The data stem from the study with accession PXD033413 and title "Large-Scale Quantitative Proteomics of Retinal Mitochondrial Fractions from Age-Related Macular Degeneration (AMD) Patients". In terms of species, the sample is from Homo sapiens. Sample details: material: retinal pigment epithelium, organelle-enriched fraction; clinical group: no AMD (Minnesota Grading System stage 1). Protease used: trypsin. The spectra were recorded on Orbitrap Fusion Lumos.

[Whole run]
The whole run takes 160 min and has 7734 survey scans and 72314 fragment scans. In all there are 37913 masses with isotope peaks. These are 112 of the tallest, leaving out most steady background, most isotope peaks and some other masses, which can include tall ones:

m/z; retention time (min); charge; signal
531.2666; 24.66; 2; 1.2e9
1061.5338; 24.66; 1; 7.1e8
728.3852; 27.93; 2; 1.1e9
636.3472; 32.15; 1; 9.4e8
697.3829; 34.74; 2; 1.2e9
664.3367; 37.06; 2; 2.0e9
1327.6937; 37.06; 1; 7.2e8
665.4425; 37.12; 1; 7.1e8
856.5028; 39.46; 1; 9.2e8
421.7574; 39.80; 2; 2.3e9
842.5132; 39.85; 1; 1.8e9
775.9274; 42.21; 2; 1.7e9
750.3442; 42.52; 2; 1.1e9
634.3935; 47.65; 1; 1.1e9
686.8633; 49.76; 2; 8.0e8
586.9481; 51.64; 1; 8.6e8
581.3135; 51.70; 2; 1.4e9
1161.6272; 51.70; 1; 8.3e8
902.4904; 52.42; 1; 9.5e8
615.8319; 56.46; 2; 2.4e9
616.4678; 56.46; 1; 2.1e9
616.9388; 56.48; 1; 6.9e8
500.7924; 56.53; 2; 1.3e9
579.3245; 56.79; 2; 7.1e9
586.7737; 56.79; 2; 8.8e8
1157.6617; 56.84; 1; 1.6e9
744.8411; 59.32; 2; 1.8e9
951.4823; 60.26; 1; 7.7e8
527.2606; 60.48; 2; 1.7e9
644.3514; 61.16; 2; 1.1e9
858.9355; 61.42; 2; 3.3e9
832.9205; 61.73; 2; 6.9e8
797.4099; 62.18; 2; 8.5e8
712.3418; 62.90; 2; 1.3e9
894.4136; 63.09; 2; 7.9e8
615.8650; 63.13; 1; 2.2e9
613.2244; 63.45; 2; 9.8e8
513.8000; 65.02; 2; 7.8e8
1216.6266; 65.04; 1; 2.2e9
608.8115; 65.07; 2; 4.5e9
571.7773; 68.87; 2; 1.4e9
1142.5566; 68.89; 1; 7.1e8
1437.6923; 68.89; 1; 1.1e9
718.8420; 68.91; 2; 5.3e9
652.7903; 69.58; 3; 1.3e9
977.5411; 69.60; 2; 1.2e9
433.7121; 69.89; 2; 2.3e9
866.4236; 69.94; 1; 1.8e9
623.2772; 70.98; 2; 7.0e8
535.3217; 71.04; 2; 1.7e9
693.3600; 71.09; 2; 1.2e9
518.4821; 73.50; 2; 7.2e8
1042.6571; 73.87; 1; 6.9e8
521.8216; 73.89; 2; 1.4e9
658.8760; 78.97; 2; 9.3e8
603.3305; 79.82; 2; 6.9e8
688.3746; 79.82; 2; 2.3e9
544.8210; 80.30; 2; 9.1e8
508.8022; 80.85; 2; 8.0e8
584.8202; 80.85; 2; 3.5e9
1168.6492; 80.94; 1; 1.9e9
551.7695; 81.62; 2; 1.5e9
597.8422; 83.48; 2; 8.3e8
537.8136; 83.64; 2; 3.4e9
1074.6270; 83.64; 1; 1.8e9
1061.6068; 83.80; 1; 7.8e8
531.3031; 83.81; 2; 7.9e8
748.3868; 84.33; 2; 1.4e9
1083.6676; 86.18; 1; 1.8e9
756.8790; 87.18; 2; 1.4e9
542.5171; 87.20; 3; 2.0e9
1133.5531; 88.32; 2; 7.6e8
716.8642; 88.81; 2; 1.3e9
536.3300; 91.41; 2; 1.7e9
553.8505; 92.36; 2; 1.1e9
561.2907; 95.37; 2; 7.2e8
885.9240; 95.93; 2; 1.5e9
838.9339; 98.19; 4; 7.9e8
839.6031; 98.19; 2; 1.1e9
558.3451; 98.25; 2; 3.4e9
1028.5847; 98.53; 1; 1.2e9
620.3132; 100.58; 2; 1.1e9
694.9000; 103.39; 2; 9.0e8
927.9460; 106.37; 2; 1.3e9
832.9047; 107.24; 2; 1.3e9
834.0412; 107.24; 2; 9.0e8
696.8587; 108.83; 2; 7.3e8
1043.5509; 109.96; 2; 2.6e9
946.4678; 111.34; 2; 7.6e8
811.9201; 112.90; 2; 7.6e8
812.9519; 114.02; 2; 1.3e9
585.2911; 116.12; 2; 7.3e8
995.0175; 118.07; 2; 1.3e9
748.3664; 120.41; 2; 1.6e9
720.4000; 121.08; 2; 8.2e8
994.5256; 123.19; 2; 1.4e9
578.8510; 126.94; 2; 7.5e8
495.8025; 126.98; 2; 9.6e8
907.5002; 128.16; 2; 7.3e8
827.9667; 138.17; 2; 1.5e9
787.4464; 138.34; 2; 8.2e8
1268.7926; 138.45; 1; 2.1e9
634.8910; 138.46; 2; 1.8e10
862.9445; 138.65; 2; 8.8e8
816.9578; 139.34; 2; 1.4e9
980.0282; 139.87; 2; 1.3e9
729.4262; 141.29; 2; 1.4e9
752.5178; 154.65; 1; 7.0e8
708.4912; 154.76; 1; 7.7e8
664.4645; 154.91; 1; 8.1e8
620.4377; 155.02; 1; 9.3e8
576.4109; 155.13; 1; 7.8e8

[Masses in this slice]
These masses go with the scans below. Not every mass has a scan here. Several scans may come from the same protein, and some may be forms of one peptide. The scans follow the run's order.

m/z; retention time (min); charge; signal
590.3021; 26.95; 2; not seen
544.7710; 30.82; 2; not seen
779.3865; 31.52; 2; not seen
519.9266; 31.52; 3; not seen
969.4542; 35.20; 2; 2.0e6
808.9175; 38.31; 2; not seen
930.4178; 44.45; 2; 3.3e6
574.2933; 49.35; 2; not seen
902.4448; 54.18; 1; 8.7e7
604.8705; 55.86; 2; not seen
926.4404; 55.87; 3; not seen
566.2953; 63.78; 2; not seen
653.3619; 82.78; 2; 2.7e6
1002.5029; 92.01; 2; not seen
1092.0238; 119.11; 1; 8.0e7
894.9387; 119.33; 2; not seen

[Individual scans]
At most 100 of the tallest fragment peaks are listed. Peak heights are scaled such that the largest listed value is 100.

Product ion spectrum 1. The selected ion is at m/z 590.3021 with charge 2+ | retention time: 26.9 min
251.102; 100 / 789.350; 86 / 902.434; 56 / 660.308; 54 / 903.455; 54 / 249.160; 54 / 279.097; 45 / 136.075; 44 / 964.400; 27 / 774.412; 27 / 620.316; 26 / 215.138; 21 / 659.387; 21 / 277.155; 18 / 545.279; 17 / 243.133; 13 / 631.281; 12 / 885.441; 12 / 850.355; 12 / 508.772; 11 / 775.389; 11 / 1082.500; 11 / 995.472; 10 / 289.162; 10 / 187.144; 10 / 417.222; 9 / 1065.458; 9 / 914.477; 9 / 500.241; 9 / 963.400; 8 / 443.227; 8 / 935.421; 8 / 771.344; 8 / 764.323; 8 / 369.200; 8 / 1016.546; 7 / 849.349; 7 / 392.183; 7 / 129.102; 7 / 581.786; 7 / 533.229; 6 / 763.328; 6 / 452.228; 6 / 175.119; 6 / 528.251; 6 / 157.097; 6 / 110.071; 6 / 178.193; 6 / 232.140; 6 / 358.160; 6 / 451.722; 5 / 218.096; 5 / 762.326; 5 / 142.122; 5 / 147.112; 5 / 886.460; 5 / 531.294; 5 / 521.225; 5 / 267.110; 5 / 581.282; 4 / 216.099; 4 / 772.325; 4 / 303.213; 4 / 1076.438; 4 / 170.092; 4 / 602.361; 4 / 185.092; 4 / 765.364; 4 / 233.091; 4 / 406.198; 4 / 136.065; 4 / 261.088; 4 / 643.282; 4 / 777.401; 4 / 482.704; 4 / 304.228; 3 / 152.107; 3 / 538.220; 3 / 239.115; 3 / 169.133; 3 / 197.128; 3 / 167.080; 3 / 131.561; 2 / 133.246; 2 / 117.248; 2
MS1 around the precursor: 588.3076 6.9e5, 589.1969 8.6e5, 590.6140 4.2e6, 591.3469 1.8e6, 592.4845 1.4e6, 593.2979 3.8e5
Interpretation: YLEDGGLERK
Assignment confidence: 0.99
Fragment matches:
- 147.11: y1
- 303.21: y2
- 602.36: y5
- 659.39: y6
- 774.41: y7
- 903.46: y8
- 452.23: y8++
- 1016.55: y9
- 508.77: y9++
- 277.16: b2
- 406.20: b3
- 521.23: b4
- 129.10: y1-H2O
- 885.44: y8-H2O
- 443.23: y8-H2O++
- 249.16: a2
- 581.79: p-NH3++
- 358.16: LED internal
- 136.08: imm(Y)

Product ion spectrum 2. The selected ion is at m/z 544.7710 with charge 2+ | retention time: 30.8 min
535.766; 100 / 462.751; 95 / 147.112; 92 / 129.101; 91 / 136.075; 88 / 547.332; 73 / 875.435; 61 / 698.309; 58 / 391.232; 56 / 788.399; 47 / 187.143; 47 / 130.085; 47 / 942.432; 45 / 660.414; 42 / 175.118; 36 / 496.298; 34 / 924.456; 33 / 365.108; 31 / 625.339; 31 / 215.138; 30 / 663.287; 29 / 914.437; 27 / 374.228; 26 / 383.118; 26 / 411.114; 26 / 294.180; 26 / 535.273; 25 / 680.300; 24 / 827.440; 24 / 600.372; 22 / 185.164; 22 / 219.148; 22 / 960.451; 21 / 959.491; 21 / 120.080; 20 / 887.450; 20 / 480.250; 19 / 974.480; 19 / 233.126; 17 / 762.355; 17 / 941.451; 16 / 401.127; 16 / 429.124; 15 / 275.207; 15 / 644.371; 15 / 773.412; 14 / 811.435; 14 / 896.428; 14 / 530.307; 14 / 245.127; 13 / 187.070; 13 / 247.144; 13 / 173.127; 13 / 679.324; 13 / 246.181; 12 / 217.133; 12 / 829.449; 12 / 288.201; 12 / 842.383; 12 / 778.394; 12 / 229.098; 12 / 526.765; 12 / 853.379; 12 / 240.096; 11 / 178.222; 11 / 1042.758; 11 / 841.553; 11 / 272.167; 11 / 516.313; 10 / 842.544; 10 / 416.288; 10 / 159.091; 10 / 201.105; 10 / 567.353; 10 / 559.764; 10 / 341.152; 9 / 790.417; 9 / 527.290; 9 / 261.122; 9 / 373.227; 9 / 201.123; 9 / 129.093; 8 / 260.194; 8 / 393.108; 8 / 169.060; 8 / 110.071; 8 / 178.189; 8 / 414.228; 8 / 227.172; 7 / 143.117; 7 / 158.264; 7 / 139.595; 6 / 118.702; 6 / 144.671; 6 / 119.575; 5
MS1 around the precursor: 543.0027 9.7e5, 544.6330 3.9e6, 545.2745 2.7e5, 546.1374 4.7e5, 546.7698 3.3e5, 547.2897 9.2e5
Interpretation: EDD[Dehydrated]SIRPFK
Assignment confidence: 0.65
Other candidates: ED[Dehydrated]DSIRPFK (confidence 0.20)
Same sequence; the site is what is uncertain.
Fragment matches (best match):
- 147.11: y1
- 294.18: y2
- 391.23: y3
- 547.33: y4
- 660.41: y5
- 374.23: y6++
- 959.49: y8
- 480.25: y8++
- 429.12: b4
- 698.31: b6
- 942.43: b8
- 129.10: y1-H2O
- 130.09: y1-NH3
- 530.31: y4-NH3
- 827.44: y7-NH3
- 411.11: b4-H2O
- 680.30: b6-H2O
- 401.13: a4
- 914.44: a8
- 535.77: p-H2O++
- 120.08: imm(F)

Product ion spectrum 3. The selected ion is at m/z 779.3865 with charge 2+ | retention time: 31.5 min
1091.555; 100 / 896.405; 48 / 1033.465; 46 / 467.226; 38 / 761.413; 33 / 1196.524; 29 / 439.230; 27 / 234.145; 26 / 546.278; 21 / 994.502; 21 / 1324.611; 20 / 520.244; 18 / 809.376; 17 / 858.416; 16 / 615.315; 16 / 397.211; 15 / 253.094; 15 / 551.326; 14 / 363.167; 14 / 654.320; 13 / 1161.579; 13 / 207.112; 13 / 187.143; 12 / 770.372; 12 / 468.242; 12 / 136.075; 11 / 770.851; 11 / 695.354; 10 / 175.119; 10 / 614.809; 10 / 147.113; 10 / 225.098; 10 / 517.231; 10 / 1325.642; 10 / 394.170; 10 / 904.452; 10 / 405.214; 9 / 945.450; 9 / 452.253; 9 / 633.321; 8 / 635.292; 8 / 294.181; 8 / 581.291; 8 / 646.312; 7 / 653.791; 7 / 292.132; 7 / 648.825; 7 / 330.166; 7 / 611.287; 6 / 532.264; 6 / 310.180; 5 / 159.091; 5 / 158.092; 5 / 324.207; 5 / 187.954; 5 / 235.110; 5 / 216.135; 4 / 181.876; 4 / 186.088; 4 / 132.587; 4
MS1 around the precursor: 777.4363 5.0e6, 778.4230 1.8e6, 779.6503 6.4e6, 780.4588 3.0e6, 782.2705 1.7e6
Interpretation: TLDHPPKDWAYSK
Assignment confidence: 0.99
Fragment matches:
- 147.11: y1
- 234.15: y2
- 397.21: y3
- 468.24: y4
- 654.32: y5
- 994.50: y8
- 1091.56: y9
- 546.28: y9++
- 614.81: y10++
- 330.17: b3
- 467.23: b4
- 904.45: b8
- 1161.58: b10
- 581.29: b10++
- 1324.61: b11
- 216.14: y2-H2O
- 1325.64: y11-H2O
- 187.14: a2
- 439.23: a4
- 770.37: p-H2O++
- 207.11: AY-CO internal
- 225.10: DH-CO internal
- 235.11: AY internal
- 253.09: DH internal
- 695.35: PPKDWA internal
- 136.08: imm(Y)
- 159.09: imm(W)

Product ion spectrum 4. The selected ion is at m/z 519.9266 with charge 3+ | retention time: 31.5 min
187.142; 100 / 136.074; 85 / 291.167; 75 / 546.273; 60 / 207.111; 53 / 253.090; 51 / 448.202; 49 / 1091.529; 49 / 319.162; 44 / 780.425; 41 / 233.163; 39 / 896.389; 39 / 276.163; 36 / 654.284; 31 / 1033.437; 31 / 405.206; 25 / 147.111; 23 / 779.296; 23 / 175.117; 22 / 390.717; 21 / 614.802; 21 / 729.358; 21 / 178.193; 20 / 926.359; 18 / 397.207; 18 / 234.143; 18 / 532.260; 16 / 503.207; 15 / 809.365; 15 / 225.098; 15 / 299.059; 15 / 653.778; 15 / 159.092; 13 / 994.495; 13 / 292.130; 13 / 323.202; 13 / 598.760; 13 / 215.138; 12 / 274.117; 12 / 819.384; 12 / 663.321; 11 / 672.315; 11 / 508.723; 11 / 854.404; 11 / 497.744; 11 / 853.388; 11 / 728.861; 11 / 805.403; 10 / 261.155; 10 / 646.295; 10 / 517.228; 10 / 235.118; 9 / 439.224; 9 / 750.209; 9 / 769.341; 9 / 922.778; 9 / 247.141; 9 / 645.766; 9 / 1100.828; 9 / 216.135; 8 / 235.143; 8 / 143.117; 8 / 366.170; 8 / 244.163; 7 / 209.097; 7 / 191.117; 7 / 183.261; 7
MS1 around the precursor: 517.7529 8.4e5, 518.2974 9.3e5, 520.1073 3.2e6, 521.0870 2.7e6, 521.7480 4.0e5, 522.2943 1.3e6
Same neutral mass as scan 3, in a different charge state and at about the same time. Recurring here: that scan's y1, y2, y3, y8, y9++ and y10++.
Interpretation: TLDHPPKDWAYSK
Assignment confidence: 0.99
Fragment matches:
- 147.11: y1
- 234.14: y2
- 397.21: y3
- 769.34: y6
- 994.50: y8
- 497.74: y8++
- 1091.53: y9
- 546.27: y9++
- 614.80: y10++
- 672.32: y11++
- 728.86: y12++
- 215.14: b2
- 216.14: y2-H2O
- 663.32: y11-H2O++
- 187.14: a2
- 136.07: imm(Y)
- 159.09: imm(W)

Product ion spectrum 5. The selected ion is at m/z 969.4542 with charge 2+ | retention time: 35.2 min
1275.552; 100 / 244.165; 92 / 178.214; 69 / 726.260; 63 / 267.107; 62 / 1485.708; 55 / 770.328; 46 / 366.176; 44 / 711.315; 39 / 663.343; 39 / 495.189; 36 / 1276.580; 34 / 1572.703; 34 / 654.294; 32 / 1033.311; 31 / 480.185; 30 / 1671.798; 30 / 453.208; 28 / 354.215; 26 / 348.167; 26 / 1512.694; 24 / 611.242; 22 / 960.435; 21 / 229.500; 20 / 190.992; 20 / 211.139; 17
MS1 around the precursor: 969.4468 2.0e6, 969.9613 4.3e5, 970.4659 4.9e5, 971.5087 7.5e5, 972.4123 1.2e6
Interpretation: HEVSPLPC[Carbamidomethyl]HAVGPYSC[Carbamidomethyl]K
Assignment confidence: 0.90
Fragment matches:
- 654.29: y5
- 711.32: y6
- 1275.55: y11
- 1485.71: y13
- 1572.70: y14
- 1671.80: y15
- 267.11: b2
- 366.18: b3
- 453.21: b4
- 663.34: b6
- 348.17: b3-H2O
- 960.44: p-H2O++

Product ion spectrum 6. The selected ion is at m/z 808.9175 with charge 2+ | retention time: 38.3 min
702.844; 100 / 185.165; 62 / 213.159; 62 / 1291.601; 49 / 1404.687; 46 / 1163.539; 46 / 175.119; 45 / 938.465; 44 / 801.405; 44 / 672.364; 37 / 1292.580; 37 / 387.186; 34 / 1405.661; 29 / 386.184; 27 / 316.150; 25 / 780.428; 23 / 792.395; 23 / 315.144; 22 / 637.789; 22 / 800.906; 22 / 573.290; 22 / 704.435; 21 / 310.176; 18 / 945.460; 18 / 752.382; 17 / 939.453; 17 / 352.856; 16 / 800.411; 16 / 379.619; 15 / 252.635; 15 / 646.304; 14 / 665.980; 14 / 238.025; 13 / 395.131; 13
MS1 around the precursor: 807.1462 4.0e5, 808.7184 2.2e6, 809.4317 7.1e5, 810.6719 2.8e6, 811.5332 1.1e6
Interpretation: IVLQN[Ammonia-loss]GAHEVFNHR
Assignment confidence: 0.70
Other candidates: other (confidence 0.30)
Fragment matches:
- 175.12: y1
- 573.29: y4
- 672.36: y5
- 801.41: y6
- 938.47: y7
- 1163.54: y10
- 1291.60: y11
- 646.30: y11++
- 1404.69: y12
- 702.84: y12++
- 752.38: y13++
- 213.16: b2
- 637.79: y11-NH3++
- 185.17: a2
- 800.41: p-NH3++
- 800.91: p-NH3++ isotope

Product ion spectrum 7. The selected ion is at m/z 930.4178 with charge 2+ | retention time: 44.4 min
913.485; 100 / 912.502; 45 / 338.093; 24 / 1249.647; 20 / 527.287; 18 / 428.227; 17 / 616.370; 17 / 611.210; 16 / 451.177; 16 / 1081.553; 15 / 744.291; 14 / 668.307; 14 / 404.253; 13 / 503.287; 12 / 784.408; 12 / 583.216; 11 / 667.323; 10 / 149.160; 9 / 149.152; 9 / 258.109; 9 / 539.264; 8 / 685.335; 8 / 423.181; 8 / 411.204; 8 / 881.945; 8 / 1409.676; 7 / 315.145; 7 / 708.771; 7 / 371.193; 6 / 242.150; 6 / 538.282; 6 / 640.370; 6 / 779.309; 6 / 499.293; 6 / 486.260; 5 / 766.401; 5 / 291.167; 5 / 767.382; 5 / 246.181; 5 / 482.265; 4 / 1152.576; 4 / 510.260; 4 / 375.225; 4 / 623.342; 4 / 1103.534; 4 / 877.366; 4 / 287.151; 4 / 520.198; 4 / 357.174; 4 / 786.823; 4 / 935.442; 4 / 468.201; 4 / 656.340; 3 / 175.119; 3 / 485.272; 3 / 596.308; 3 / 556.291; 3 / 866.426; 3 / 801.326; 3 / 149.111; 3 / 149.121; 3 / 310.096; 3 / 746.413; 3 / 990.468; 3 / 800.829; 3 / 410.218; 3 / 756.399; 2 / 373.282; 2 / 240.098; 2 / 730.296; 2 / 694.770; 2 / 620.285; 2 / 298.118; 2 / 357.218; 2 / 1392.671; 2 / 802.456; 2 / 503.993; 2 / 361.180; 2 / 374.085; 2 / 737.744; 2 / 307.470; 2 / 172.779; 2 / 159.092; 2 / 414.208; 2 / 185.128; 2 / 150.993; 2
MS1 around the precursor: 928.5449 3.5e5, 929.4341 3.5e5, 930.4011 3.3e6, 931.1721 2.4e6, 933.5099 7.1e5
Interpretation: C[Pyro-carbamidomethyl]GHLC[Carbamidomethyl]PAPC[Carbamidomethyl]HDQALIK
Assignment confidence: 0.70
Other candidates: other (confidence 0.30)
Fragment matches:
- 373.28: y3
- 1081.55: y9
- 1152.58: y10
- 1249.65: y11
- 1409.68: y12
- 338.09: b3
- 451.18: b4
- 611.21: b5
- 779.31: b7
- 708.77: b12++
- 744.29: b13++
- 800.83: b14++
- 1392.67: y12-NH3
- 310.10: a3
- 423.18: a4
- 583.22: a5
- 801.33: b14++ isotope

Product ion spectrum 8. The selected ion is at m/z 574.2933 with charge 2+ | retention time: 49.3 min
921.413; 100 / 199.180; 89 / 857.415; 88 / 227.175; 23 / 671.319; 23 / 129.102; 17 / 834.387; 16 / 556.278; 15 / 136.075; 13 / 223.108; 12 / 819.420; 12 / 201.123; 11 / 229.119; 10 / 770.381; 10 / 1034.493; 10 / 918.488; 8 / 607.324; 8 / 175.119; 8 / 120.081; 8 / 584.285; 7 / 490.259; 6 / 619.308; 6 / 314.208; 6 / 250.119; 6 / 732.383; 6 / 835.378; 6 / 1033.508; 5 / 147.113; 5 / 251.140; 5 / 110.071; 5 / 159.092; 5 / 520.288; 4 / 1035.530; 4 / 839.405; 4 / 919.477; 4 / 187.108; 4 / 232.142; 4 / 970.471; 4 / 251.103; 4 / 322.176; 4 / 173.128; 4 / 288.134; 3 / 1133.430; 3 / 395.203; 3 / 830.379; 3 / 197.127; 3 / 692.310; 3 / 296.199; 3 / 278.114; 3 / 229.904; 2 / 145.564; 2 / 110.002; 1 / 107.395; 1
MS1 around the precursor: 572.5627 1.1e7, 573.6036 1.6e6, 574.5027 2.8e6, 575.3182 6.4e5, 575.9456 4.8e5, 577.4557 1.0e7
Interpretation: LISYSYM[Oxidation]VR
Assignment confidence: 0.99
Fragment matches:
- 175.12: y1
- 584.29: y4
- 671.32: y5
- 834.39: y6
- 921.41: y7
- 1034.49: y8
- 227.18: b2
- 314.21: b3
- 520.29: y4-CH4SO
- 607.32: y5-CH4SO
- 770.38: y6-CH4SO
- 857.42: y7-CH4SO
- 296.20: b3-H2O
- 199.18: a2
- 173.13: IS-CO internal
- 201.12: IS internal
- 223.11: SY-CO internal
- 251.10: SY internal
- 136.08: imm(Y)

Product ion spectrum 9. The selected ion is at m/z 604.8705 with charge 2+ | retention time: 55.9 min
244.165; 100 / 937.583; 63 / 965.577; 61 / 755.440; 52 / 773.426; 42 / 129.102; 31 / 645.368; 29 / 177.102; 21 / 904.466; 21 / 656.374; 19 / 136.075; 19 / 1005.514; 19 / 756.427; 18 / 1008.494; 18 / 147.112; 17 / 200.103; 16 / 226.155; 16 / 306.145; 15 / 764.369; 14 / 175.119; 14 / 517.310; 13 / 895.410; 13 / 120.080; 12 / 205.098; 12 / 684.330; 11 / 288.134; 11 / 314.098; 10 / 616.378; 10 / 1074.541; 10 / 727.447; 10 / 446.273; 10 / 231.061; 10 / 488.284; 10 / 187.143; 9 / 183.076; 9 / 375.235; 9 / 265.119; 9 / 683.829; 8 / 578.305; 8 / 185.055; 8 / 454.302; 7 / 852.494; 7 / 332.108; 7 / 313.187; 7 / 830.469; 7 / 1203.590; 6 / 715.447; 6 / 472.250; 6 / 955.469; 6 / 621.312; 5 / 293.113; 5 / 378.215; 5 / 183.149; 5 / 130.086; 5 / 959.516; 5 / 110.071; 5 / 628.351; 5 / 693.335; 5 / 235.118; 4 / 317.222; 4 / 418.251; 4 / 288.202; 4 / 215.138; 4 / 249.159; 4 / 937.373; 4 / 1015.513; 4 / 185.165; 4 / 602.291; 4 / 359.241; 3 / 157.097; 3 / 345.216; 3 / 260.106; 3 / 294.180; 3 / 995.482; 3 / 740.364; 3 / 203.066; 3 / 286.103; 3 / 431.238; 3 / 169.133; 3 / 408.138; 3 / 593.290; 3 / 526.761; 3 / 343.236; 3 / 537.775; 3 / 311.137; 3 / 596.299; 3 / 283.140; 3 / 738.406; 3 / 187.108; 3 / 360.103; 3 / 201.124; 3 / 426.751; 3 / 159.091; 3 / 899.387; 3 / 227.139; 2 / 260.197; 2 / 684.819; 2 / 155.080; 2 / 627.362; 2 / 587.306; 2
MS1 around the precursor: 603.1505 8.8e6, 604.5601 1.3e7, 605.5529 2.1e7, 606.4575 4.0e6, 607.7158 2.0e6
Interpretation: LRSDIAVPIPK
Assignment confidence: 0.98
Fragment matches:
- 147.11: y1
- 244.17: y2
- 454.30: y4
- 472.25: b4
- 656.37: b6
- 755.44: b7
- 852.49: b8
- 426.75: b8++
- 965.58: b9
- 129.10: y1-H2O
- 130.09: y1-NH3
- 226.16: y2-H2O
- 227.14: y2-NH3
- 418.25: y8-NH3++
- 727.45: a7
- 937.58: a9
Further peaks fit a co-eluting peptide: GFTMQQAASLR/2 at m/z 605.30, with y1 175.12, b2 205.10, y2 288.20, b3 306.15, y3 375.24, y4 446.27, y5 517.31, y6 645.37, y7 773.43, y8 904.47, y9 1005.51

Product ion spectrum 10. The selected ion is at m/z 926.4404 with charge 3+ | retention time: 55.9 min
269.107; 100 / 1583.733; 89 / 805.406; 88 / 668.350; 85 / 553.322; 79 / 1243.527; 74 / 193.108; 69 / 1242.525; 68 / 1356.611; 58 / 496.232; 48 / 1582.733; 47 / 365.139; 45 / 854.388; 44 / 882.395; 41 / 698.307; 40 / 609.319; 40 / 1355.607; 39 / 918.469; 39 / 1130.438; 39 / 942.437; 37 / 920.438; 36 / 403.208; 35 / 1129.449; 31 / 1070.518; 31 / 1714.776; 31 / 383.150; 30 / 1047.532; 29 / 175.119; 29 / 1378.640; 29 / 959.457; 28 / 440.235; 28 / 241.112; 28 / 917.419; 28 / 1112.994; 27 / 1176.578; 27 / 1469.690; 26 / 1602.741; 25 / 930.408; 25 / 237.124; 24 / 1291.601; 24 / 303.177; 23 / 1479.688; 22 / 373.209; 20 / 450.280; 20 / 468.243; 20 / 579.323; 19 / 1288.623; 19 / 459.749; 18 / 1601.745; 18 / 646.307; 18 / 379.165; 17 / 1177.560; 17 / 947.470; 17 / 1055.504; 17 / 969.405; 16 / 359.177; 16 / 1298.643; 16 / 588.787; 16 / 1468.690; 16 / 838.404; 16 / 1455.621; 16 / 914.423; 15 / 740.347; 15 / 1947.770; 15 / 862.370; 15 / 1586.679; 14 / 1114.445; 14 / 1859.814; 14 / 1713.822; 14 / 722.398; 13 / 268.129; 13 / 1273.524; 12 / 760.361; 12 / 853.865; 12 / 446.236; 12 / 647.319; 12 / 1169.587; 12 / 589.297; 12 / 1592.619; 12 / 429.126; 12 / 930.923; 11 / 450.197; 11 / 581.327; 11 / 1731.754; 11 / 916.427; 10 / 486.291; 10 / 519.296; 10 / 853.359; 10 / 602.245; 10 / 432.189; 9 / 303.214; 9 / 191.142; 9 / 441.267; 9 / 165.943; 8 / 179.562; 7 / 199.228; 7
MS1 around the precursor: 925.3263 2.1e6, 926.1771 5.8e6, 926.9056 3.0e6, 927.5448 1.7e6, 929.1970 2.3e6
Interpretation: [Glu->pyro-Glu]-EDDSIRPFKVETSDEEIHDLHQR
Assignment confidence: 0.70
Other candidates: other (confidence 0.30)
Fragment matches:
- 175.12: y1
- 303.18: y2
- 440.24: y3
- 553.32: y4
- 668.35: y5
- 805.41: y6
- 403.21: y6++
- 459.75: y7++
- 1047.53: y8
- 1176.58: y9
- 588.79: y9++
- 1291.60: y10
- 646.31: y10++
- 1378.64: y11
- 1479.69: y12
- 740.35: y12++
- 854.39: y14++
- 429.13: b4
- 698.31: b6
- 942.44: b8
- 1070.52: b9
- 1169.59: b10
- 1298.64: b11
- 1601.75: b14
- 1859.81: b16
- 930.41: b16++
- 1055.50: b18++
- 1112.99: b19++
- 1468.69: b13-H2O
- 1469.69: b13-NH3
- 1583.73: b14-H2O
- 920.44: p-H2O+++
- 1602.74: b14 isotope

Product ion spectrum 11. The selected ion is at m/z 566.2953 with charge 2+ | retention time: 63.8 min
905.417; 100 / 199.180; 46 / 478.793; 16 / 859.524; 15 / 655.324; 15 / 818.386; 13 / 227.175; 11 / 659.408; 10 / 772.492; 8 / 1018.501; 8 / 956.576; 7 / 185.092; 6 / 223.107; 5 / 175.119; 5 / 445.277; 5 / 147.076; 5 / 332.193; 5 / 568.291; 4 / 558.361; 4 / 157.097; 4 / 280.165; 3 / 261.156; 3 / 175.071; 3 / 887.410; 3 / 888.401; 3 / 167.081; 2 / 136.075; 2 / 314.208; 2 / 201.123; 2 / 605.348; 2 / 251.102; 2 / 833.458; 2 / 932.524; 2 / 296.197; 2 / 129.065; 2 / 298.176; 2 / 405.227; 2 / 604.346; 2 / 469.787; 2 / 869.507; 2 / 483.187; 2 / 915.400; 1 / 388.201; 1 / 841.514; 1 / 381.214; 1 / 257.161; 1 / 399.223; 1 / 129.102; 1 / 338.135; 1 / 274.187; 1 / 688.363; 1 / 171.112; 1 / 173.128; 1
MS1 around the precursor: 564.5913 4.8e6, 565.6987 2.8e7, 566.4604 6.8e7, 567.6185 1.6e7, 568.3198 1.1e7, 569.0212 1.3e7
Against scan 8, this peptide measures about 16.00 Da lighter. Shared peaks include scan 8's b2, b3 and y1. Shifted by that mass: scan 8's y4 to 568.29, y5 to 655.32, y6 to 818.39, y7 to 905.42, y8 to 1018.50.
Interpretation: LISYSYMVR
Assignment confidence: 0.99
Fragment matches:
- 175.12: y1
- 274.19: y2
- 405.23: y3
- 568.29: y4
- 655.32: y5
- 818.39: y6
- 905.42: y7
- 1018.50: y8
- 227.18: b2
- 314.21: b3
- 257.16: y2-NH3
- 388.20: y3-NH3
- 887.41: y7-H2O
- 296.20: b3-H2O
- 199.18: a2
- 173.13: IS-CO internal
- 201.12: IS internal
- 223.11: SY-CO internal
- 251.10: SY internal
- 338.14: SYS internal
- 136.08: imm(Y)

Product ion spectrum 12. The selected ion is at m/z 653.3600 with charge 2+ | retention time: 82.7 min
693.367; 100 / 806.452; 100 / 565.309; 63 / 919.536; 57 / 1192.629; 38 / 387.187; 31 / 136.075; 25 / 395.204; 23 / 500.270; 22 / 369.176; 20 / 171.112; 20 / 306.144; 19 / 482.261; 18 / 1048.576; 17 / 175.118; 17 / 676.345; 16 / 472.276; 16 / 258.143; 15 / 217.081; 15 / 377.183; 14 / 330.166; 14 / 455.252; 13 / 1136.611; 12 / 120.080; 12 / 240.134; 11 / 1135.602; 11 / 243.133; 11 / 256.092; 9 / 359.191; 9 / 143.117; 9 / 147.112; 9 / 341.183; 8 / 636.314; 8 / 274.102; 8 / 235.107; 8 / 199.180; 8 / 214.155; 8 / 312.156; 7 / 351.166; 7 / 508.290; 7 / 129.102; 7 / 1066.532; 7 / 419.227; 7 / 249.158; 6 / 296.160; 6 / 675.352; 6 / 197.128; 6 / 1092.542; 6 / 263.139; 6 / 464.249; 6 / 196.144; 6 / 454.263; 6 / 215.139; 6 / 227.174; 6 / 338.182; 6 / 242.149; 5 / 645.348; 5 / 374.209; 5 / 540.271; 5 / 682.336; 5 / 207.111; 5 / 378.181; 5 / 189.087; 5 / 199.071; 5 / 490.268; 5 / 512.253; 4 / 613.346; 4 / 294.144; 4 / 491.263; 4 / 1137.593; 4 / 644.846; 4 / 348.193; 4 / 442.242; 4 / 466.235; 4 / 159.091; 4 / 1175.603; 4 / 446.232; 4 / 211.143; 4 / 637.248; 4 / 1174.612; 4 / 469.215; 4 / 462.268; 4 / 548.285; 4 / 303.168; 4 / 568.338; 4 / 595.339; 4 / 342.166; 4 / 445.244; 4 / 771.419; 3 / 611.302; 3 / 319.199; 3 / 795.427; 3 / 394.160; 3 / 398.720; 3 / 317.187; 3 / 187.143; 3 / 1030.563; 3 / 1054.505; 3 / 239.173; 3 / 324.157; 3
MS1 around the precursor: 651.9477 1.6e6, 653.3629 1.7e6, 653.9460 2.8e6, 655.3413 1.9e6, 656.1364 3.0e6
Interpretation: LGSELIQGLGYR
Assignment confidence: 0.99
Fragment matches:
- 175.12: y1
- 338.18: y2
- 395.20: y3
- 508.29: y4
- 565.31: y5
- 693.37: y6
- 806.45: y7
- 919.54: y8
- 1048.58: y9
- 1135.60: y10
- 1192.63: y11
- 171.11: b2
- 258.14: b3
- 387.19: b4
- 500.27: b5
- 613.35: b6
- 378.18: y3-NH3
- 491.26: y4-NH3
- 548.29: y5-NH3
- 676.35: y6-NH3
- 1030.56: y9-H2O
- 1174.61: y11-H2O
- 1175.60: y11-NH3
- 240.13: b3-H2O
- 369.18: b4-H2O
- 482.26: b5-H2O
- 595.34: b6-H2O
- 143.12: a2
- 359.19: a4
- 472.28: a5
- 644.85: p-NH3++
- 189.09: SE-CO internal
- 199.07: SE-H2O internal
- 199.18: LI-CO internal
- 214.16: IQ-CO internal
- 215.14: EL-CO internal
- 217.08: SE internal
- 227.17: LI internal
- 242.15: IQ internal
- 243.13: EL internal
- 256.09: GSE-H2O internal
- 274.10: GSE internal
- 312.16: SEL-H2O internal
- 330.17: SEL internal
- 136.08: imm(Y)
- 645.35: p-NH3++ isotope
- 1136.61: y10 isotope

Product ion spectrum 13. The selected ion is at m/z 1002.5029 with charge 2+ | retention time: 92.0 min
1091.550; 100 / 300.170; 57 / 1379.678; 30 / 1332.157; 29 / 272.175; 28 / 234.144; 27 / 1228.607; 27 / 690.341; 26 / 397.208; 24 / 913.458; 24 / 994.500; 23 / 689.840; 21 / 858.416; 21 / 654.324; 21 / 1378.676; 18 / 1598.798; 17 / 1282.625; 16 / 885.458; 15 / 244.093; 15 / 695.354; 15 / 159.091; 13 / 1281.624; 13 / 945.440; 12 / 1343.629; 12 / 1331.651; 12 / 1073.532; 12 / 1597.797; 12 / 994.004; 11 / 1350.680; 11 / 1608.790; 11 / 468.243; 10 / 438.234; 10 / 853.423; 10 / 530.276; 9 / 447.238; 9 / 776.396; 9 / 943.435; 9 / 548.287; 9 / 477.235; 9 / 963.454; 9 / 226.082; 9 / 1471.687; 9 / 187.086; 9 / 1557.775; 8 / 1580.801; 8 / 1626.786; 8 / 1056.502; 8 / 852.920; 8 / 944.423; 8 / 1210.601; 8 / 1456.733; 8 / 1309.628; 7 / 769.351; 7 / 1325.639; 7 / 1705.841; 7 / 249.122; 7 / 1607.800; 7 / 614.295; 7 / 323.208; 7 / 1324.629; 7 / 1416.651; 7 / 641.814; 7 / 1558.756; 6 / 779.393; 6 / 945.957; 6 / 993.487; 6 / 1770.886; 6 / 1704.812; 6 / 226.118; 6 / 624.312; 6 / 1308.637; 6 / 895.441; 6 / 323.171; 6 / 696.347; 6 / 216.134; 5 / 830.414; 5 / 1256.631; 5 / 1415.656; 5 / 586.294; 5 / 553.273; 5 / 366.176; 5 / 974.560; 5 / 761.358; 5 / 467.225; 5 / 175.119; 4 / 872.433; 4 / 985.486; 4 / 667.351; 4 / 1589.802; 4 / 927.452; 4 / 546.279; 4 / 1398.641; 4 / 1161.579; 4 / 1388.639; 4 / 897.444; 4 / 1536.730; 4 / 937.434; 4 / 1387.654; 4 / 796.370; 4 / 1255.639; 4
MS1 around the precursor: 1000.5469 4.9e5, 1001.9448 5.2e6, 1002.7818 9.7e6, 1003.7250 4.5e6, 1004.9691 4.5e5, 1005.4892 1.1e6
Against scan 3, this peptide measures about 446.23 Da heavier. Recurring here: scan 3's y2, y3, y4, y5, y8, y9 and y9++. Moved by the same mass: that scan's b3 to 776.40 (b6 here), b4 to 913.46 (b7 here), b8 to 1350.68 (b11 here), b10 to 1607.80 (b13 here).
Interpretation: LWFTLDHPPKDWAYSK
Assignment confidence: 0.99
Fragment matches:
- 234.14: y2
- 397.21: y3
- 468.24: y4
- 654.32: y5
- 769.35: y6
- 897.44: y7
- 994.50: y8
- 1091.55: y9
- 546.28: y9++
- 1228.61: y10
- 1343.63: y11
- 1456.73: y12
- 1557.78: y13
- 779.39: y13++
- 852.92: y14++
- 945.96: y15++
- 300.17: b2
- 447.24: b3
- 548.29: b4
- 776.40: b6
- 913.46: b7
- 1350.68: b11
- 1607.80: b13
- 216.13: y2-H2O
- 1073.53: y9-H2O
- 1210.60: y10-H2O
- 1325.64: y11-H2O
- 530.28: b4-H2O
- 895.44: b7-H2O
- 1589.80: b13-H2O
- 272.18: a2
- 885.46: a7
- 993.49: p-H2O++
- 249.12: FT internal
- 323.21: PPK internal
- 366.18: LDH internal
- 438.23: PPKD internal
- 467.23: TLDH internal
- 477.24: FTLD internal
- 624.31: PPKDW internal
- 695.35: PPKDWA internal
- 761.36: PKDWAY internal
- 159.09: imm(W)
- 853.42: y14++ isotope
- 1608.79: b13 isotope

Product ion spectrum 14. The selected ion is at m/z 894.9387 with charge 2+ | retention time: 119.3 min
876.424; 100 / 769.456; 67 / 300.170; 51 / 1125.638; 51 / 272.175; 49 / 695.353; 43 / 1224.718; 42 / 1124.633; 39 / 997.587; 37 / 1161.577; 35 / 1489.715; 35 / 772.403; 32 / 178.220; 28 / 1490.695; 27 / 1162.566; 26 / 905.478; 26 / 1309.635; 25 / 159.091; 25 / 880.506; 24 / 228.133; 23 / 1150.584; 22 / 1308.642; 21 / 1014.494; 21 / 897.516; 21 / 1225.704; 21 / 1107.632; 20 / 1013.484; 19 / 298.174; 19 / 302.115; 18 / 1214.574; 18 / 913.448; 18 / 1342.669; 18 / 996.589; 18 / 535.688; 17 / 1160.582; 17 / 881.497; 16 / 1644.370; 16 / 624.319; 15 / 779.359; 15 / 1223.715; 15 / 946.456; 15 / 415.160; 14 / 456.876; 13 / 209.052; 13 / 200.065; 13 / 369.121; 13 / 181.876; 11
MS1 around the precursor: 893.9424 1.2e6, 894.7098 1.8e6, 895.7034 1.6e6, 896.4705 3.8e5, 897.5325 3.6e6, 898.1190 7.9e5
Compared with scan 13, this peptide measures about 215.13 Da lighter. The peaks in common include scan 13's b2 and b7. Moved by the same mass: that scan's y8 to 779.36 (y6 here), y9 to 876.42 (y7 here), y10 to 1013.48 (y8 here), y13 to 1342.67 (y11 here).
Interpretation: LWFTLDHPPKDWAY
Assignment confidence: 0.65
Other candidates: other (confidence 0.35)
Fragment matches:
- 779.36: y6
- 876.42: y7
- 1013.48: y8
- 1342.67: y11
- 1489.72: y12
- 300.17: b2
- 913.45: b7
- 272.18: a2
- 695.35: PPKDWA internal
- 159.09: imm(W)
- 1014.49: y8 isotope

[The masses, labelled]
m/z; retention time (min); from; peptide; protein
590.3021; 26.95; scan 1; YLEDGGLERK; EPHX1
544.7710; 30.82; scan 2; EDD[Dehydrated]SIRPFK (site uncertain); EPHX1
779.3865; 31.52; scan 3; TLDHPPKDWAYSK; CYB5R1
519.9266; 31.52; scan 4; TLDHPPKDWAYSK; CYB5R1
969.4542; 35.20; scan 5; HEVSPLPC[Carbamidomethyl]HAVGPYSC[Carbamidomethyl]K; NFXL1
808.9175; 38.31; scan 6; IVLQN[Ammonia-loss]GAHEVFNHR (uncertain); CRYZ, if the peptide is right
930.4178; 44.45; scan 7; C[Pyro-carbamidomethyl]GHLC[Carbamidomethyl]PAPC[Carbamidomethyl]HDQALIK (uncertain); NFXL1, if the peptide is right
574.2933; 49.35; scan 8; LISYSYM[Oxidation]VR; EPHX1
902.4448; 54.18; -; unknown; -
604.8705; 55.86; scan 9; LRSDIAVPIPK; CRYZ
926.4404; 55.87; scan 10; [Glu->pyro-Glu]-EDDSIRPFKVETSDEEIHDLHQR (uncertain); EPHX1, if the peptide is right
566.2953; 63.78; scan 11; LISYSYMVR; EPHX1
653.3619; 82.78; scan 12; LGSELIQGLGYR; CEMIP2
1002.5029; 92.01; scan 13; LWFTLDHPPKDWAYSK; CYB5R1
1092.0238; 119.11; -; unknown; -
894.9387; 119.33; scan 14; LWFTLDHPPKDWAY (uncertain); CYB5R1, if the peptide is right

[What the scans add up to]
- Scans 1, 2, 8 and 11: 3 peptides of Epoxide hydrolase 1 (EPHX1, P07099). These scans cover residues 44-52, 339-348 and 420-428 of its 455 residues. Scan 10 may belong here too.
- Scans 3, 4 and 13: 2 peptides of NADH-cytochrome b5 reductase 1 (CYB5R1, Q9UHQ9). These scans cover residues 239-254 of its 305 residues. Scan 14 may belong here too.